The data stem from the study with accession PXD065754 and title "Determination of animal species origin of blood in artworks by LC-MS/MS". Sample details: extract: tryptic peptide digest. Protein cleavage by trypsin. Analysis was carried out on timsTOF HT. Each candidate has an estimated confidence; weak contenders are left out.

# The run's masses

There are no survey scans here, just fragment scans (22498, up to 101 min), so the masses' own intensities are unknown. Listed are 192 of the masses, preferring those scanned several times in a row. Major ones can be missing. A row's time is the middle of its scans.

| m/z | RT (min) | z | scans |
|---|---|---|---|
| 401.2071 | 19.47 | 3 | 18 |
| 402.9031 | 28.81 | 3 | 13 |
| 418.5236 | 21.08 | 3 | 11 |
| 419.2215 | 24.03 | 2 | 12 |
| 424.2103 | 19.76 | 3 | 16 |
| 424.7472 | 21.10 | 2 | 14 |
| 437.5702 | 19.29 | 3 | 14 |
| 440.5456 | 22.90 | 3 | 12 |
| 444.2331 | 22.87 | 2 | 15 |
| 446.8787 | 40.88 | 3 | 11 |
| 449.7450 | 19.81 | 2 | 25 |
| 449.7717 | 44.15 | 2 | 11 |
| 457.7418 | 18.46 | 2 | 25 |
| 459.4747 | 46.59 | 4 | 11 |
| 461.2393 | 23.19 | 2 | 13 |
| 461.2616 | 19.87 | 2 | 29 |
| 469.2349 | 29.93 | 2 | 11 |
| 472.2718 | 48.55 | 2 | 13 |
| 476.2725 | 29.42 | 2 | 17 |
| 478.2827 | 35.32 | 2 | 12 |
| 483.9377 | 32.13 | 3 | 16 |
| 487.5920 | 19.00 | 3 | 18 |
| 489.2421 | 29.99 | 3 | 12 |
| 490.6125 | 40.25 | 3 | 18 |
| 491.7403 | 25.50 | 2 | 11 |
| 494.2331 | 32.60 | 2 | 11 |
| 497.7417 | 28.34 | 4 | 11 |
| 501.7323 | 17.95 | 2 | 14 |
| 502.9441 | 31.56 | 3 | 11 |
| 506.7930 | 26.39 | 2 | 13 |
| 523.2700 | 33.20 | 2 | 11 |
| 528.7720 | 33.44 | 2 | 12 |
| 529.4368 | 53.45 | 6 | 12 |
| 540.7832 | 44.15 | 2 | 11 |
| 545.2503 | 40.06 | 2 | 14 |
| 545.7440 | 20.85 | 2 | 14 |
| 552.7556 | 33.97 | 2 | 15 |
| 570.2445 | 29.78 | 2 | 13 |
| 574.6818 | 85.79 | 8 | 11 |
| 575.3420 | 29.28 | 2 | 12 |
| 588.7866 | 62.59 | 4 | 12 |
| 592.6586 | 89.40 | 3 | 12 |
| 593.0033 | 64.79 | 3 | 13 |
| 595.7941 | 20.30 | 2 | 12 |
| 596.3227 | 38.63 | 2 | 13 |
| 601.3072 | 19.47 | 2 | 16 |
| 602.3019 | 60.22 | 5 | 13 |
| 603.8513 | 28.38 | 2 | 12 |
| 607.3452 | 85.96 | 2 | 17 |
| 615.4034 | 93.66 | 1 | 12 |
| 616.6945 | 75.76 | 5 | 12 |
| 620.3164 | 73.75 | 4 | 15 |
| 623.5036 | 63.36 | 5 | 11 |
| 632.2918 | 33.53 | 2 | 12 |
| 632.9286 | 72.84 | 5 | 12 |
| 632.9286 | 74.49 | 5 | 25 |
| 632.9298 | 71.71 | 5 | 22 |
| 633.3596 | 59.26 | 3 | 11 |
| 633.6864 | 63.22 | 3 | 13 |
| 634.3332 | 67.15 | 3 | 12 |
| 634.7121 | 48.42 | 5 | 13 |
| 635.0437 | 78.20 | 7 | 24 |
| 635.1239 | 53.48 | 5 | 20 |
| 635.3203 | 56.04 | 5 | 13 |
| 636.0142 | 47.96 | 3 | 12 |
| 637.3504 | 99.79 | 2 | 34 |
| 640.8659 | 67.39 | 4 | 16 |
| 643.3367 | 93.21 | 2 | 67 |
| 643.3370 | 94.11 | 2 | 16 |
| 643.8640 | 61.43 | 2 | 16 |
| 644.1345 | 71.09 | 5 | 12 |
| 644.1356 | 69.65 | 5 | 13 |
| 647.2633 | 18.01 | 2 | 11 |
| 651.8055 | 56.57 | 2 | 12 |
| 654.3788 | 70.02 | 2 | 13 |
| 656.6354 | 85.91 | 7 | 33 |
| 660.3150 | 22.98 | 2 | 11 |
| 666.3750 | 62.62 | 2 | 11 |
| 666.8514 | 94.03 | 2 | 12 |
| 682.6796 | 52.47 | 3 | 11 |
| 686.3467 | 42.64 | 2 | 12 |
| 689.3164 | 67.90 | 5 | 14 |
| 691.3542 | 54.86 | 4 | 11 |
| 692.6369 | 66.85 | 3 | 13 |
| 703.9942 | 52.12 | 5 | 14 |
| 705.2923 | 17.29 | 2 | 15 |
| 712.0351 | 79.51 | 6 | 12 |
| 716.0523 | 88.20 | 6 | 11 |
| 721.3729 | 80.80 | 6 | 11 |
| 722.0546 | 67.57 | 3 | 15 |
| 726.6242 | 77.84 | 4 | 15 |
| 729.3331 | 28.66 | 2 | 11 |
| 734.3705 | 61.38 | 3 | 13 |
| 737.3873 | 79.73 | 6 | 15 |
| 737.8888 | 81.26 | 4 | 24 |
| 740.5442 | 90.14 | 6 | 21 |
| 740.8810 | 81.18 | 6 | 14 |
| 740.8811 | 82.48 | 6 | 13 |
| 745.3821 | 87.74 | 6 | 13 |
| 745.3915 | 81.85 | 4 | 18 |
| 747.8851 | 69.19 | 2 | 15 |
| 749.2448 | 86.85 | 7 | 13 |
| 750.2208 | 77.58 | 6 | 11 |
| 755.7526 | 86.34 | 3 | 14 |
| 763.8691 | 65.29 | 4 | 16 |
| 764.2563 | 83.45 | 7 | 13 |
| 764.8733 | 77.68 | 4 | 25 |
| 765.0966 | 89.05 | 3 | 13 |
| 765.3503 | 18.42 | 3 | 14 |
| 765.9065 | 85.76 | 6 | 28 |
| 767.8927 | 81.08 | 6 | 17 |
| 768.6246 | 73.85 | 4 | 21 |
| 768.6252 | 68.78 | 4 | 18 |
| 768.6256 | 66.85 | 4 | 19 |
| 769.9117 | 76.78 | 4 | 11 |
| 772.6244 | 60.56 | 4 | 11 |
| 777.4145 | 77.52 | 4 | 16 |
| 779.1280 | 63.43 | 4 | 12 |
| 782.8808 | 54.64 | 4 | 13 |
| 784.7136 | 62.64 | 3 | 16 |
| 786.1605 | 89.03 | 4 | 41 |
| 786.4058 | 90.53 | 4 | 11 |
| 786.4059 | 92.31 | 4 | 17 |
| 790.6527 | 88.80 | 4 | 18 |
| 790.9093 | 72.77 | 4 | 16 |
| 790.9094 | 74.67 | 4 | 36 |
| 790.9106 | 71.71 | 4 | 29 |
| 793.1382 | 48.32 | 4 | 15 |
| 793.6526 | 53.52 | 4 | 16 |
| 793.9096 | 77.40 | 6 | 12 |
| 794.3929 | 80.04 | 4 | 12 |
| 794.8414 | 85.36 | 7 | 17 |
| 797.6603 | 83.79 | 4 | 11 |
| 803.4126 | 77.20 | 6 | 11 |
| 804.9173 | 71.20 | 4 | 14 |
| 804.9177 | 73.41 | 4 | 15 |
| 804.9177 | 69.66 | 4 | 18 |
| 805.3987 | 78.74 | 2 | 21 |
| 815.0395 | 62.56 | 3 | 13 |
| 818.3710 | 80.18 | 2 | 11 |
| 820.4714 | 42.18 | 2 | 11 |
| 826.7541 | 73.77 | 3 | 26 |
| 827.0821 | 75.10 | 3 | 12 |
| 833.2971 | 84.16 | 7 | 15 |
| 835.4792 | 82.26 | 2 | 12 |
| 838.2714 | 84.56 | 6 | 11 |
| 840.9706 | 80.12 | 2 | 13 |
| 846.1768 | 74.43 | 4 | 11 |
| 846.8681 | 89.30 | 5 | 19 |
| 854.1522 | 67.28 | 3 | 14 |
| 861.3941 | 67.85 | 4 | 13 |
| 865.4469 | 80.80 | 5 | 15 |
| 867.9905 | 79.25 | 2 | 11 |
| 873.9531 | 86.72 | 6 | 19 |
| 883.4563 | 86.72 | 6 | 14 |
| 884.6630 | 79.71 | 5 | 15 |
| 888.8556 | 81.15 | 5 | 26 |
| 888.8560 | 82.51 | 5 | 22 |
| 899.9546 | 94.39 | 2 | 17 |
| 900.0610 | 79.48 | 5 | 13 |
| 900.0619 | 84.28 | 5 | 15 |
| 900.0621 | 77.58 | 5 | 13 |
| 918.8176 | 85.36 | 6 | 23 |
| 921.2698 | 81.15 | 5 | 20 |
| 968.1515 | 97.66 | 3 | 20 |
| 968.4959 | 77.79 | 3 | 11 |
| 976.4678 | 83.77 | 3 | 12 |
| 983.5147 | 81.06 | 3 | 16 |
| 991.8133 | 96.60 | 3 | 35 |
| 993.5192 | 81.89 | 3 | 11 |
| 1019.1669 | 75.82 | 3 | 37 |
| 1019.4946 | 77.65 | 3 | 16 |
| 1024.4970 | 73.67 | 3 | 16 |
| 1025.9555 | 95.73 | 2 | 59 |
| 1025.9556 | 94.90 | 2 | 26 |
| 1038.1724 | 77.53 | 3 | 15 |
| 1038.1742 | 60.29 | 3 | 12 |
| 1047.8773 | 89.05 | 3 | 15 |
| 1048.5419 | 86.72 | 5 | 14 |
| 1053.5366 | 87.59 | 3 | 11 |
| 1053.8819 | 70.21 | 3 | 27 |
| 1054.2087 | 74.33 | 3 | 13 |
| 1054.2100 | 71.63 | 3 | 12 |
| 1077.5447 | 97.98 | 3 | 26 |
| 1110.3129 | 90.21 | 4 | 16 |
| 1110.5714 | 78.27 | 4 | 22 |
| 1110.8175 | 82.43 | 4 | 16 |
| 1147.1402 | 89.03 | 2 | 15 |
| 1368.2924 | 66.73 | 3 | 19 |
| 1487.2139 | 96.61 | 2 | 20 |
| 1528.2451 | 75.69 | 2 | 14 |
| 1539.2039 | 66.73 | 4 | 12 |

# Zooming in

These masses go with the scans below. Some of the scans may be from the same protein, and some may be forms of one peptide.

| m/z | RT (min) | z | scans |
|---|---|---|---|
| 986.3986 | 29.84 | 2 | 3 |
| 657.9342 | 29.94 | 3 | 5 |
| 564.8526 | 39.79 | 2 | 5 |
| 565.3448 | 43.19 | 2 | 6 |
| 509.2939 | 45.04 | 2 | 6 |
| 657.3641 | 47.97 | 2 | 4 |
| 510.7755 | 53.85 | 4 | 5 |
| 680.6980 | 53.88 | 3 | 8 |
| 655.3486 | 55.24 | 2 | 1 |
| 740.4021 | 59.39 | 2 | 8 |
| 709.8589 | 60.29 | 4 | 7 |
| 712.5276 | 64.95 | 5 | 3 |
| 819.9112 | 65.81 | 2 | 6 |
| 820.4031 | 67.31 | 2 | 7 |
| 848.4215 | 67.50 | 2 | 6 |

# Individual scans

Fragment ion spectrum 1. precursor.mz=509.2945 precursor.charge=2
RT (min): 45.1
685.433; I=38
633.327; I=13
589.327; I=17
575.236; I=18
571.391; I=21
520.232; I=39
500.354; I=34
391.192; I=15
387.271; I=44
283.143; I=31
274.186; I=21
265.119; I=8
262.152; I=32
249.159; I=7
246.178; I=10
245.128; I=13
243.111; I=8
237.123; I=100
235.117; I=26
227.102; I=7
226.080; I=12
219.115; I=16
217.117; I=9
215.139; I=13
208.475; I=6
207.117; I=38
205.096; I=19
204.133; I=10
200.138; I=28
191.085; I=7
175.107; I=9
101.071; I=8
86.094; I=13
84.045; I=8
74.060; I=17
Fragment ions:
mz,ion
274.186,y2 +VR
387.271,y3 +L
500.354,y4 +L
571.391,y5 +A
685.433,y6 +N
205.096,b2 +GF
84.045,immonium Q-NH3
101.071,immonium Q
Possible peptides:
  GFQNALLVR | 0.50
  GFQNALIVR | 0.50
These differ only by I and L, which have the same mass.

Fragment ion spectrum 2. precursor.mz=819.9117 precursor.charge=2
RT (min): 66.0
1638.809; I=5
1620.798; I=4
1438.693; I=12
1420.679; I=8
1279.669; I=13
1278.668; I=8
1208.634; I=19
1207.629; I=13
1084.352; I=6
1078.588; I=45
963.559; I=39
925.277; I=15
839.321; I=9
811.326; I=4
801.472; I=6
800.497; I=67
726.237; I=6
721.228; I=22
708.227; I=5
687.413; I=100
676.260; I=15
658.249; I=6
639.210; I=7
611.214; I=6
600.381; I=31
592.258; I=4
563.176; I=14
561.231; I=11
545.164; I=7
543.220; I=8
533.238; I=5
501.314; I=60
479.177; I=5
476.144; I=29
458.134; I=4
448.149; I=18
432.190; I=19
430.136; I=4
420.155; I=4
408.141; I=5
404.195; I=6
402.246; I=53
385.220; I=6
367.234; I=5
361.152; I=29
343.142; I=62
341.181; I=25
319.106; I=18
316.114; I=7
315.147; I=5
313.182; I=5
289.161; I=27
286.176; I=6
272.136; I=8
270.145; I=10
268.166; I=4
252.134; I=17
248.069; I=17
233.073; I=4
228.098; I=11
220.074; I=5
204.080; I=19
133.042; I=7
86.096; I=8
Fragment ions:
mz,ion
289.161,y2 +NR
402.246,y3 +L
501.314,y4 +V
600.381,y5 +V
687.413,y6 +S
800.497,y7 +L
963.559,y8 +Y
1078.588,y9 +D
1207.629,y10 +E
1278.668,y11 +A
1438.693,y12 +C[Carbamidomethyl]
361.152,b3 +LSC[Carbamidomethyl]
432.190,b4 +A
561.231,b5 +E
676.260,b6 +D
839.321,b7 +Y
272.136,y2-NH3
385.220,y3-NH3
1420.679,y12-H2O
343.142,b3-H2O
543.220,b5-H2O
658.249,b6-H2O
404.195,a4
533.238,a5
811.326,a7
1638.809,parent
220.074,int. SC[Carbamidomethyl]-CO
248.069,int. SC[Carbamidomethyl]
268.166,int. SVV-H2O
286.176,int. SVV
316.114,int. AED
319.106,int. SC[Carbamidomethyl]A
408.141,int. EDY
448.149,int. SC[Carbamidomethyl]AE
476.144,int. C[Carbamidomethyl]AED
479.177,int. AEDY
86.096,immonium L/I
133.042,immonium C(cam)
1208.634,y10 isotope
Possible peptides:
  LSC[Carbamidomethyl]AEDYLSVVLNR | 0.99

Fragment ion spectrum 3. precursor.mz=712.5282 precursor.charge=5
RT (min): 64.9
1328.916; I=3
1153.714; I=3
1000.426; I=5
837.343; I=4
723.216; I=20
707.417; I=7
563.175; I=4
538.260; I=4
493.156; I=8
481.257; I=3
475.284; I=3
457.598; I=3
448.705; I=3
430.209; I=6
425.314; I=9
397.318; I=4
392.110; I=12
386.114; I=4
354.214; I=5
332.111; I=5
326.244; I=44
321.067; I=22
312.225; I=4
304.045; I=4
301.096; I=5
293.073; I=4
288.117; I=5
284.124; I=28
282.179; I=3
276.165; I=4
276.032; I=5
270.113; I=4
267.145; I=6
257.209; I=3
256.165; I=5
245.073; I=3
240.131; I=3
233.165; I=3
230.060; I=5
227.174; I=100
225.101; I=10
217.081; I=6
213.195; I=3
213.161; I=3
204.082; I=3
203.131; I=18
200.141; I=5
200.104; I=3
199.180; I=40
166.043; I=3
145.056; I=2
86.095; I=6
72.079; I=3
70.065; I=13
Fragment ions:
mz,ion
707.417,y6
354.214,y6(2+)
321.067,b2 +C[Carbamidomethyl]C[Carbamidomethyl]
392.110,b3 +A
493.156,b4 +T
723.216,b6 +DD
293.073,a2
332.111,int. TDD
70.065,immonium P
72.079,immonium V
86.095,immonium L/I
Possible peptides:
  C[Carbamidomethyl]C[Carbamidomethyl]ATDDPPAC[Carbamidomethyl]YAHVFDEFKPLVEEPHNLVK | 0.60

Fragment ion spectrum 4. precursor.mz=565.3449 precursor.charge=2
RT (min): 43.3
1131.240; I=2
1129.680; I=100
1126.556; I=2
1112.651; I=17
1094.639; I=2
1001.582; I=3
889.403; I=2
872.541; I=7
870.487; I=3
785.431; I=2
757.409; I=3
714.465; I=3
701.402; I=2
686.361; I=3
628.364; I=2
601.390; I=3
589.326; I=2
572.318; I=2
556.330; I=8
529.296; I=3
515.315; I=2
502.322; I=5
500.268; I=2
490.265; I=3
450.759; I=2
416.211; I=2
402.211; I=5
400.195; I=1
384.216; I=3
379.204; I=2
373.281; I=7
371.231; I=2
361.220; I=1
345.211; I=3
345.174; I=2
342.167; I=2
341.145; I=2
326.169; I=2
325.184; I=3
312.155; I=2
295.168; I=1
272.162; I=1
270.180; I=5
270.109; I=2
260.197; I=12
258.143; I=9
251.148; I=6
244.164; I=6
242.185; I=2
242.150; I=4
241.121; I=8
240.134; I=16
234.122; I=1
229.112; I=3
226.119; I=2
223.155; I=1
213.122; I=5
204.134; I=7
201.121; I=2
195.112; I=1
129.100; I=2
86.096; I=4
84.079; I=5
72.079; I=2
Fragment ions:
mz,ion
260.197,y2 +LK
373.281,y3 +L
502.322,y4 +E
601.390,y5 +V
714.465,y6 +L
872.541,y8 +SA
1001.582,y9 +Q[Deamidated]
258.143,b2 +KQ[Deamidated]
345.174,b3 +S
416.211,b4 +A
529.296,b5 +L
628.364,b6 +V
757.409,b7 +E
379.204,b7(2+)
870.487,b8 +L
129.100,y1-H2O
242.185,y2-H2O
240.134,b2-H2O
241.121,b2-NH3
556.330,parent-H2O(2+)
1129.680,parent
272.162,int. SAL
72.079,immonium V
86.096,immonium L/I
Possible peptides:
  KQ[Deamidated]SALVELLK | 0.99

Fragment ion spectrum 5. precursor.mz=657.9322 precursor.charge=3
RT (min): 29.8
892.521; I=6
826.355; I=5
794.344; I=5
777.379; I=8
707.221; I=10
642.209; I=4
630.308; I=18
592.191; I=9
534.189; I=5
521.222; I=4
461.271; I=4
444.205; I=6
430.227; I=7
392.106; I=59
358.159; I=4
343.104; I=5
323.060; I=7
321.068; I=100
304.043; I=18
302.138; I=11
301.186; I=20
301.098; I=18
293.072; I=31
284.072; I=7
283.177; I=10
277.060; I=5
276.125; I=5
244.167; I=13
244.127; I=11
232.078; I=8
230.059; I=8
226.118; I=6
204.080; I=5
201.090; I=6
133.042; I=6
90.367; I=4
Fragment ions:
mz,ion
244.167,y2 +PK
301.186,y3 +G
430.227,y4 +E
630.308,y6 +AE
777.379,y7 +F
826.355,y15(2+)
321.068,b2 +C[Carbamidomethyl]C[Carbamidomethyl]
392.106,b3 +A
592.191,b5 +AE
707.221,b6 +D
283.177,y3-H2O
133.042,a1
293.072,a2
244.127,int. DK
Possible peptides:
  C[Carbamidomethyl]C[Carbamidomethyl]AAEDKEAC[Carbamidomethyl]FAEEGPK | 0.99

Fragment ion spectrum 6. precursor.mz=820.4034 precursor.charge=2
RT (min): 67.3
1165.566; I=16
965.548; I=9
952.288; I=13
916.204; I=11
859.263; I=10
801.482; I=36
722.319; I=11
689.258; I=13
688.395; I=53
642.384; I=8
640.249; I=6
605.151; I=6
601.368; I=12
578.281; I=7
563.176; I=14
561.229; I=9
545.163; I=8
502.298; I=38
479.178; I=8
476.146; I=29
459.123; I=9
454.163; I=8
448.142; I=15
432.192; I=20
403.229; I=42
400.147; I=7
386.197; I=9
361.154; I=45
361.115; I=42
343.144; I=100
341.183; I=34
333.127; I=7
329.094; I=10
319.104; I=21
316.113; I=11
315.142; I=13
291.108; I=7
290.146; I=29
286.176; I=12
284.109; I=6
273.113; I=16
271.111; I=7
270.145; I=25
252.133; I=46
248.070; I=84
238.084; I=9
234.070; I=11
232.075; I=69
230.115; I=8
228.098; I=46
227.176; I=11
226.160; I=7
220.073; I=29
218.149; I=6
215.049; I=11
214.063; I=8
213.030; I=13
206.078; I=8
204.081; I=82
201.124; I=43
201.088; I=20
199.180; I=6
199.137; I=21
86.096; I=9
Against scan 2, this peptide measures about 0.98 Da heavier. The peaks in common include scan 2's b3, b4 and b5. Shifted by that mass: that scan's y2 to 290.146, y3 to 403.229, y4 to 502.298, y5 to 601.368, y6 to 688.395.
Fragment ions:
mz,ion
290.146,y2 +N[Deamidated]R
403.229,y3 +L
502.298,y4 +V
601.368,y5 +V
688.395,y6 +S
801.482,y7 +L
201.124,b2 +LS
361.154,b3 +C[Carbamidomethyl]
432.192,b4 +A
561.229,b5 +E
343.144,b3-H2O
286.176,int. SVV
316.113,int. AED
319.104,int. SC[Carbamidomethyl]A
361.115,int. C[Carbamidomethyl]AE
476.146,int. C[Carbamidomethyl]AED
479.178,int. AEDY
86.096,immonium L/I
Possible peptides:
  LSC[Carbamidomethyl]AEDYLSVVLN[Deamidated]R | 0.99

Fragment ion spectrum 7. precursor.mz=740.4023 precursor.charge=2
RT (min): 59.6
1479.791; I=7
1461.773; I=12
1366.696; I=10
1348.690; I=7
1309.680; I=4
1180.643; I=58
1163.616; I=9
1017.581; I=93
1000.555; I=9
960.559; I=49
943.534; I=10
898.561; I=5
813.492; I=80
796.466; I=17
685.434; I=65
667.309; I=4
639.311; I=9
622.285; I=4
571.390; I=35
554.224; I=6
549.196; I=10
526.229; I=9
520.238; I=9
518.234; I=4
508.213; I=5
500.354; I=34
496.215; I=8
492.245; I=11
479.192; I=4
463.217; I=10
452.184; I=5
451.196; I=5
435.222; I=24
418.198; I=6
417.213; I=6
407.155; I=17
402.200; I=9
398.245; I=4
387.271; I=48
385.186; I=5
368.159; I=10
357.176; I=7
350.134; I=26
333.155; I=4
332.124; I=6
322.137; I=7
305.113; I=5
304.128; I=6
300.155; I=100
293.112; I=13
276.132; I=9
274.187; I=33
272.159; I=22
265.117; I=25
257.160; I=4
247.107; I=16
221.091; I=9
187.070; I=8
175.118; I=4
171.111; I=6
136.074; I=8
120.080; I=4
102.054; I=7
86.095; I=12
Fragment ions:
mz,ion
175.118,y1 +R
274.187,y2 +V
387.271,y3 +L
500.354,y4 +L
571.390,y5 +A
685.434,y6 +N
813.492,y7 +Q
960.559,y8 +F
1017.581,y9 +G
1180.643,y10 +Y
1309.680,y11 +E
1366.696,y12 +G
171.111,b2 +LG
300.155,b3 +E
463.217,b4 +Y
520.238,b5 +G
667.309,b6 +F
257.160,y2-NH3
796.466,y7-NH3
943.534,y8-NH3
1000.555,y9-NH3
1163.616,y10-NH3
1348.690,y12-H2O
272.159,a3
435.222,a4
492.245,a5
639.311,a6
1479.791,parent
187.070,int. GE
221.091,int. YG
265.117,int. EY-CO
276.132,int. FQ
293.112,int. EY
332.124,int. GEY-H2O
333.155,int. GFQ
350.134,int. GEY
368.159,int. YGF
407.155,int. GEYG
496.215,int. YGFQ
86.095,immonium L/I
102.054,immonium E
120.080,immonium F
136.074,immonium Y
Possible peptides:
  LGEYGFQNALLVR | 0.50
  LGEYGFQNALIVR | 0.50
These differ only by I and L, which have the same mass.

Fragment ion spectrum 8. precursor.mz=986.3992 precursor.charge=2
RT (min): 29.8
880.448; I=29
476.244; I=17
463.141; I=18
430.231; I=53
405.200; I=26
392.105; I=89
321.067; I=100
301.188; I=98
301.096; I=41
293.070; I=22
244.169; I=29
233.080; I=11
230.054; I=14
The same neutral mass as scan 5, in a different charge state and at about the same time. Shared peaks include scan 5's b2, b3, y2, y3 and y4.
Fragment ions:
mz,ion
244.169,y2 +PK
301.188,y3 +G
430.231,y4 +E
321.067,b2 +C[Carbamidomethyl]C[Carbamidomethyl]
392.105,b3 +A
463.141,b4 +A
293.070,a2
Possible peptides:
  C[Carbamidomethyl]C[Carbamidomethyl]AAEDKEAC[Carbamidomethyl]FAEEGPK | 0.90

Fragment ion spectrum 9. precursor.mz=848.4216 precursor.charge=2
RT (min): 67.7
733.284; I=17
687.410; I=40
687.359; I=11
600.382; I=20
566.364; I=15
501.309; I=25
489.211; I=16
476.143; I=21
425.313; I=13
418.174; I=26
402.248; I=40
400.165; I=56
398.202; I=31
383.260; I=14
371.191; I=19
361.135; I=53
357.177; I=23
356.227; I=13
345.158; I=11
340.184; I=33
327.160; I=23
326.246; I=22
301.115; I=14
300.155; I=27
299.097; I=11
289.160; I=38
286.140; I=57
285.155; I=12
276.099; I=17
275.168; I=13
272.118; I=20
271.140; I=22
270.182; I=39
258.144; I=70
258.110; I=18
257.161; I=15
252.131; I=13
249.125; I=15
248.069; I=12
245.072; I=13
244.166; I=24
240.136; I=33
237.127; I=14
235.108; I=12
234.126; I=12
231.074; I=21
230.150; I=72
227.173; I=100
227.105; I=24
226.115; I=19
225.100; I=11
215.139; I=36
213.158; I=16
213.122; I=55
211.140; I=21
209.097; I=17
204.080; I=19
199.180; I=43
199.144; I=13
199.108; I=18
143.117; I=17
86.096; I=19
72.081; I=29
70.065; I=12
Against scan 2, this peptide measures about 57.02 Da heavier. Recurring here: scan 2's y2, y3, y4, y5 and y6. Moved by the same mass: that scan's b3 to 418.174, b4 to 489.211, b6 to 733.284.
Fragment ions:
mz,ion
289.160,y2 +NR
402.248,y3 +L
501.309,y4 +V
600.382,y5 +V
687.410,y6 +S
258.144,b2 +[Carbamidomethyl]-LS
418.174,b3 +C[Carbamidomethyl]
489.211,b4 +A
733.284,b6 +ED
240.136,b2-H2O
400.165,b3-H2O
143.117,a1
230.150,a2
476.143,int. C[Carbamidomethyl]AED
72.081,immonium V
86.096,immonium L/I
Possible peptides:
  [Carbamidomethyl]-LSC[Carbamidomethyl]AEDYLSVVLNR | 0.75

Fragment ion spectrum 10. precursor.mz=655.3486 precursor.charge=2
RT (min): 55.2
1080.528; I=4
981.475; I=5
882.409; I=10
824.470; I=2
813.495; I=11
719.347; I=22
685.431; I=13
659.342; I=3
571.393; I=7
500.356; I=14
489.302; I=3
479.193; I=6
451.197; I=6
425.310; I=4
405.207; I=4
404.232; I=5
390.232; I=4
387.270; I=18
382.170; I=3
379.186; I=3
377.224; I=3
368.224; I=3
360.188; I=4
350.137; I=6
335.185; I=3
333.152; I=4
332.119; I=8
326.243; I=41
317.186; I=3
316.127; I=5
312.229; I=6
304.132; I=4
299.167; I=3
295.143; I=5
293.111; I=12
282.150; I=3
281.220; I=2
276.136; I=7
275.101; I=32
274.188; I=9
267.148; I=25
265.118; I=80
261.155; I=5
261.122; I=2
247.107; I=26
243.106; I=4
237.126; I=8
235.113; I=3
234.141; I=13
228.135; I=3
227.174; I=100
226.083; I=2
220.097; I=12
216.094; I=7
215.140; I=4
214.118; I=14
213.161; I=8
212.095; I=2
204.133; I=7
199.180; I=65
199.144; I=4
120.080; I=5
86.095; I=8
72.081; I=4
Fragment ions:
mz,ion
274.188,y2 +VR
387.270,y3 +L
500.356,y4 +L
571.393,y5 +A
685.431,y6 +N
813.495,y7 +Q
293.111,b2 +EY
350.137,b3 +G
275.101,b2-H2O
332.119,b3-H2O
479.193,b4-H2O
265.118,a2
326.243,int. LLV
72.081,immonium V
86.095,immonium L/I
120.080,immonium F
Possible peptides:
  EYGFQNALLVR | 0.50
  EYGFQNALIVR | 0.50
These differ only by I and L, which have the same mass.

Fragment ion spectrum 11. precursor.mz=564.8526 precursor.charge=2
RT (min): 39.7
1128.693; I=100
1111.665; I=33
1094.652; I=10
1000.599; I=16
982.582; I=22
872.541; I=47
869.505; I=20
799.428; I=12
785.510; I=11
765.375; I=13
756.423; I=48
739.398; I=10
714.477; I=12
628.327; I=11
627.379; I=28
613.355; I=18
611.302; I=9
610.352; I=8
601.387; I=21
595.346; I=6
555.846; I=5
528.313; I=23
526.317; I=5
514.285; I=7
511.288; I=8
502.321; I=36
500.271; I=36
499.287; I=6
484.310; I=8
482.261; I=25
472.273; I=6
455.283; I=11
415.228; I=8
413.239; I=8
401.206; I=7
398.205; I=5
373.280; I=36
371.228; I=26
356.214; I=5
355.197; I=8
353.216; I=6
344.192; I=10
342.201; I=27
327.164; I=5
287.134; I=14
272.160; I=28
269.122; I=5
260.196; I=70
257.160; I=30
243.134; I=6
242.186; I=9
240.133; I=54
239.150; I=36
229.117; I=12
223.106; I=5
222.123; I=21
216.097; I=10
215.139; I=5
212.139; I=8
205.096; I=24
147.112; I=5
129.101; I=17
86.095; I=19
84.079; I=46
Compared with scan 4, this peptide measures about 0.98 Da lighter. Shared peaks include that scan's y2, y3, y4, y5, y6 and y8. Moved by the same mass: scan 4's b2 to 257.160, b3 to 344.192, b4 to 415.228, b5 to 528.313, b6 to 627.379.
Fragment ions:
mz,ion
147.112,y1 +K
260.196,y2 +L
373.280,y3 +L
502.321,y4 +E
601.387,y5 +V
714.477,y6 +L
785.510,y7 +A
872.541,y8 +S
1000.599,y9 +Q
257.160,b2 +KQ
344.192,b3 +S
415.228,b4 +A
528.313,b5 +L
627.379,b6 +V
756.423,b7 +E
869.505,b8 +L
982.582,b9 +L
129.101,y1-H2O
242.186,y2-H2O
484.310,y4-H2O
239.150,b2-H2O
240.133,b2-NH3
327.164,b3-NH3
398.205,b4-NH3
511.288,b5-NH3
610.352,b6-NH3
739.398,b7-NH3
555.846,parent-H2O(2+)
1128.693,parent
215.139,int. EL-CO
216.097,int. QS
229.117,int. VE
243.134,int. EL
269.122,int. QSA-H2O
272.160,int. SAL
287.134,int. QSA
342.201,int. LVE
356.214,int. ELL
371.228,int. SALV
413.239,int. ALVE
455.283,int. LVEL
84.079,immonium K-NH3
86.095,immonium L/I
Possible peptides:
  KQSALVELLK | 0.99

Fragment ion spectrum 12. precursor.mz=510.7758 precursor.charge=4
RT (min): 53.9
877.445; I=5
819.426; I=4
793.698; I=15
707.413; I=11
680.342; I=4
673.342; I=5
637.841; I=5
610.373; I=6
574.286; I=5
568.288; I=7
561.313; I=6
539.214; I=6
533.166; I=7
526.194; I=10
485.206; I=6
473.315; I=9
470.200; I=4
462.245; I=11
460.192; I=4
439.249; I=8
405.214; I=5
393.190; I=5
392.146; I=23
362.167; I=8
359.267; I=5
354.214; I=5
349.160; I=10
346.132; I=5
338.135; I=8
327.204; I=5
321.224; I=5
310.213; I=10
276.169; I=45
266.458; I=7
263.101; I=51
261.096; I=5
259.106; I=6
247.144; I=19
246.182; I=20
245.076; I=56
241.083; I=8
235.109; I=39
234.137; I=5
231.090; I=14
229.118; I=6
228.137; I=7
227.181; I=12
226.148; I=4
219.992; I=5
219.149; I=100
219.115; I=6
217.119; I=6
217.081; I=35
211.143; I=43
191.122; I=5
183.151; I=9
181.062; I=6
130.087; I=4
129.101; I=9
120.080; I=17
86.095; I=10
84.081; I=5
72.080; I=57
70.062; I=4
Fragment ions:
mz,ion
246.182,y2 +VK
359.267,y3 +L
473.315,y4 +N
610.373,y5 +H
707.413,y6 +P
354.214,y6(2+)
247.144,b2 +VF
362.167,b3 +D
129.101,y1-H2O
130.087,y1-NH3
819.426,y7-NH3
219.149,a2
310.213,int. PLV
327.204,int. NLV
349.160,int. PHN
392.146,int. FDE
405.214,int. EFK
462.245,int. PHNL
539.214,int. FDEF
561.313,int. PHNLV
70.062,immonium P
72.080,immonium V
84.081,immonium K-NH3
86.095,immonium L/I
120.080,immonium F
Possible peptides:
  VFDEFKPLVEEPHNLVK | 0.80

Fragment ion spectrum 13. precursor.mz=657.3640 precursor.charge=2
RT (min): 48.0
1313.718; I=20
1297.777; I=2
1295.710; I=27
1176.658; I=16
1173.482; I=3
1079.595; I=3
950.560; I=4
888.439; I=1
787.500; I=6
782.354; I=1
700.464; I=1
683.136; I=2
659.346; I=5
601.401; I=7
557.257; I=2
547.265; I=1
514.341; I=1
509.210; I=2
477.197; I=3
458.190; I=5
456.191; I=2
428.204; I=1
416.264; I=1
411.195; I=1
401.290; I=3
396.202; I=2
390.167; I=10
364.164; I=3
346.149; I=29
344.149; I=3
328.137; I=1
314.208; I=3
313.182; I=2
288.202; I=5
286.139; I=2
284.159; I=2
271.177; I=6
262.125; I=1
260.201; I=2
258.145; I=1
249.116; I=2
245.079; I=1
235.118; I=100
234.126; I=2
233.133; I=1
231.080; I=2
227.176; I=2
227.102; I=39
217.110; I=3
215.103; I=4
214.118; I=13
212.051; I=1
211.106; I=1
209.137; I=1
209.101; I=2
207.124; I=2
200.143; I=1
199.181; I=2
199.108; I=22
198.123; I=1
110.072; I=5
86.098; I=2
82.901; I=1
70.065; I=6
Fragment ions:
mz,ion
288.202,y2 +LR
401.290,y3 +L
601.401,y5 +SL
700.464,y6 +V
787.500,y7 +S
950.560,y8 +Y
1079.595,y9 +E
1176.658,y10 +P
235.118,b2 +HP
364.164,b3 +E
271.177,y2-NH3
217.110,b2-H2O
346.149,b3-H2O
509.210,b4-H2O
782.354,b7-H2O
207.124,a2
1313.718,parent
199.108,int. PE-CO
199.181,int. LL-CO
227.102,int. PE
227.176,int. LL
314.208,int. SLL
390.167,int. PEY
477.197,int. PEYS
70.065,immonium P
86.098,immonium L/I
110.072,immonium H
Possible peptides:
  HPEYSVSLLLR | 0.99

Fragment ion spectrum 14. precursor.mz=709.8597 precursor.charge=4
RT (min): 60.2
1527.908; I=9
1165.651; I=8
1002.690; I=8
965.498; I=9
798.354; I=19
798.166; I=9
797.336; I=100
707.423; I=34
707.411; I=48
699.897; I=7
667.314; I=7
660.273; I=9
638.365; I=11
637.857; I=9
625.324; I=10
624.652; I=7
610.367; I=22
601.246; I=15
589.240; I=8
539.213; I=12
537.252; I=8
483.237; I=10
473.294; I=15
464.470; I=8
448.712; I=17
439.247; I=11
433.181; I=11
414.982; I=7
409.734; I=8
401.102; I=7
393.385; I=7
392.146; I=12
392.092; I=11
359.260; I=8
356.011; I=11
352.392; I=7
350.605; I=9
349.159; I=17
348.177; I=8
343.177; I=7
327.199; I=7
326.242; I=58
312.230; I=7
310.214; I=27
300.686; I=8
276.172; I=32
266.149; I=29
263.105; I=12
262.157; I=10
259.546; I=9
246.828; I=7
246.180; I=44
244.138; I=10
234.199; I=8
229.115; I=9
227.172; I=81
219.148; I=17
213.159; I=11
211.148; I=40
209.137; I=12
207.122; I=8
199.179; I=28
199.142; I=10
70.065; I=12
Fragment ions:
mz,ion
246.180,y2 +VK
359.260,y3 +L
610.367,y5 +HN
707.423,y6 +P
965.498,y8 +EE
637.857,y11(2+) +PLV
266.149,b3 +PPA
589.240,b5 +C[Carbamidomethyl]Y
660.273,b6 +A
797.336,b7 +H
448.712,b8(2+) +V
624.652,b16(3+)
409.734,y7-H2O(2+)
310.214,int. PLV
327.199,int. NLV
349.159,int. PHN
392.146,int. FDE
539.213,int. FDEF
70.065,immonium P
638.365,y11(2+) isotope
Possible peptides:
  PPAC[Carbamidomethyl]YAHVFDEFKPLVEEPHNLVK | 0.90

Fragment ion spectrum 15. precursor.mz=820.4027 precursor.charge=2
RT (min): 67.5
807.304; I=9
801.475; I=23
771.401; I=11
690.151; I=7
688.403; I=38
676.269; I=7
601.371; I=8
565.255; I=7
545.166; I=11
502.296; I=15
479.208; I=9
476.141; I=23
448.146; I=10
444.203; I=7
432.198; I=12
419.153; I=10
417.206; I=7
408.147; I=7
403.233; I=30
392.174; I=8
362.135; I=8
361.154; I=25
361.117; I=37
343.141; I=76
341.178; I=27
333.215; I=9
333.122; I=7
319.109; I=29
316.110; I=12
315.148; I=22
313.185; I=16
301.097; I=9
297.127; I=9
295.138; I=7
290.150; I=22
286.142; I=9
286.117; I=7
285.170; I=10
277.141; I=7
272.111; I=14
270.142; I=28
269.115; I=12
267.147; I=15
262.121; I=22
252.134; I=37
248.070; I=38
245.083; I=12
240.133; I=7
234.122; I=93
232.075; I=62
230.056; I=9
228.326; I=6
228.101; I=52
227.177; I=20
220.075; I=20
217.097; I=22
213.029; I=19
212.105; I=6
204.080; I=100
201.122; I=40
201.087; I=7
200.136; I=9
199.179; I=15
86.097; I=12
The same precursor as scan 6 and at about the same time. Recurring here: that scan's b3, b4, y2, y3, y4, y5, y6 and y7.
Fragment ions:
mz,ion
290.150,y2 +N[Deamidated]R
403.233,y3 +L
502.296,y4 +V
601.371,y5 +V
688.403,y6 +S
801.475,y7 +L
201.122,b2 +LS
361.154,b3 +C[Carbamidomethyl]
432.198,b4 +A
676.269,b6 +ED
343.141,b3-H2O
301.097,int. SC[Carbamidomethyl]A-H2O
319.109,int. SC[Carbamidomethyl]A
361.117,int. C[Carbamidomethyl]AE
86.097,immonium L/I
Possible peptides:
  LSC[Carbamidomethyl]AEDYLSVVLN[Deamidated]R | 0.99

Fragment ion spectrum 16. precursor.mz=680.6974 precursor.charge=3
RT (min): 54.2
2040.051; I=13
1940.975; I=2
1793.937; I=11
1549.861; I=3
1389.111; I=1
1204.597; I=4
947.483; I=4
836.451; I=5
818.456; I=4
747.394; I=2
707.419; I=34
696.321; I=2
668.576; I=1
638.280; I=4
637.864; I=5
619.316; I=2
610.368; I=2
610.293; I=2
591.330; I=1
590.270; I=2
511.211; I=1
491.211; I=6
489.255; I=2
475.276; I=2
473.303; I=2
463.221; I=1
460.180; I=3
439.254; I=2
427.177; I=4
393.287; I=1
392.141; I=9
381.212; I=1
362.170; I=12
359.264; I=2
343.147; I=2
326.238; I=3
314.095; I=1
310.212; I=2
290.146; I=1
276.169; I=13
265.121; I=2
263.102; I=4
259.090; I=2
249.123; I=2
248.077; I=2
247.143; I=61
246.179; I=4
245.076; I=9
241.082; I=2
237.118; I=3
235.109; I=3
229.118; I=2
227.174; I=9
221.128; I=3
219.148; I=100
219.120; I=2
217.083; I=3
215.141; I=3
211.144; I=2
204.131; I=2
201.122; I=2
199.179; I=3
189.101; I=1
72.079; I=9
Against scan 14, this peptide measures about 796.34 Da lighter. Recurring here: scan 14's y2, y3, y5, y6 and y11(2+).
Fragment ions:
mz,ion
246.179,y2 +VK
359.264,y3 +L
473.303,y4 +N
610.368,y5 +H
707.419,y6 +P
836.451,y7 +E
637.864,y11(2+)
1549.861,y13 +FK
1793.937,y15 +DE
1940.975,y16 +F
247.143,b2 +VF
362.170,b3 +D
491.211,b4 +E
638.280,b5 +F
947.483,b16(2+)
818.456,y7-H2O
219.148,a2
201.122,int. VE-CO
211.144,int. PL
217.083,int. DE-CO
229.118,int. VE
235.109,int. FD-CO
241.082,int. EE-H2O
245.076,int. DE
259.090,int. EE
263.102,int. FD
276.169,int. FK
310.212,int. PLV
392.141,int. FDE
439.254,int. PLVE
72.079,immonium V
Possible peptides:
  VFDEFKPLVEEPHNLVK | 0.99

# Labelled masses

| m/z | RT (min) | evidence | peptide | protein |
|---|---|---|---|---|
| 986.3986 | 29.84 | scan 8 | C[Carbamidomethyl]C[Carbamidomethyl]AAEDKEAC[Carbamidomethyl]FAEEGPK | ALB |
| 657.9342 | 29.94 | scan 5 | C[Carbamidomethyl]C[Carbamidomethyl]AAEDKEAC[Carbamidomethyl]FAEEGPK | ALB |
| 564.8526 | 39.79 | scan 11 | KQSALVELLK | ALB |
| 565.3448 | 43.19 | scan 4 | KQ[Deamidated]SALVELLK | ALB |
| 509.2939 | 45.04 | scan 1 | GFQNALLVR (I or L uncertain) | ALB |
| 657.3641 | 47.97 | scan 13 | HPEYSVSLLLR | ALB |
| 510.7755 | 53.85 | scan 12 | VFDEFKPLVEEPHNLVK (uncertain) | ALB, if the peptide is right |
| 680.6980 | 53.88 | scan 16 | VFDEFKPLVEEPHNLVK | ALB |
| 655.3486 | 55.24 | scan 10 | EYGFQNALLVR (I or L uncertain) | ALB |
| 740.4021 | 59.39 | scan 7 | LGEYGFQNALLVR (I or L uncertain) | ALB |
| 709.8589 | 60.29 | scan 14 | PPAC[Carbamidomethyl]YAHVFDEFKPLVEEPHNLVK | ALB |
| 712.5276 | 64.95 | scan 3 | C[Carbamidomethyl]C[Carbamidomethyl]ATDDPPAC[Carbamidomethyl]YAHVFDEFKPLVEEPHNLVK (uncertain) | ALB, if the peptide is right |
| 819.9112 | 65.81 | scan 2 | LSC[Carbamidomethyl]AEDYLSVVLNR | ALB |
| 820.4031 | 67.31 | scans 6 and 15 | LSC[Carbamidomethyl]AEDYLSVVLN[Deamidated]R | ALB |
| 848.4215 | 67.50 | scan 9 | [Carbamidomethyl]-LSC[Carbamidomethyl]AEDYLSVVLNR (uncertain) | ALB, if the peptide is right |

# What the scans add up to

- Scans 1, 2, 4, 5, 6, 7, 8, 10, 11, 13, 14, 15 and 16: 9 peptides of Albumin (ALB, P49064). These scans cover residues 362-372, 390-413, 422-434, 470-483, 549-558 and 582-598 of its 608 residues. Scans 3, 9 and 12 may belong here too.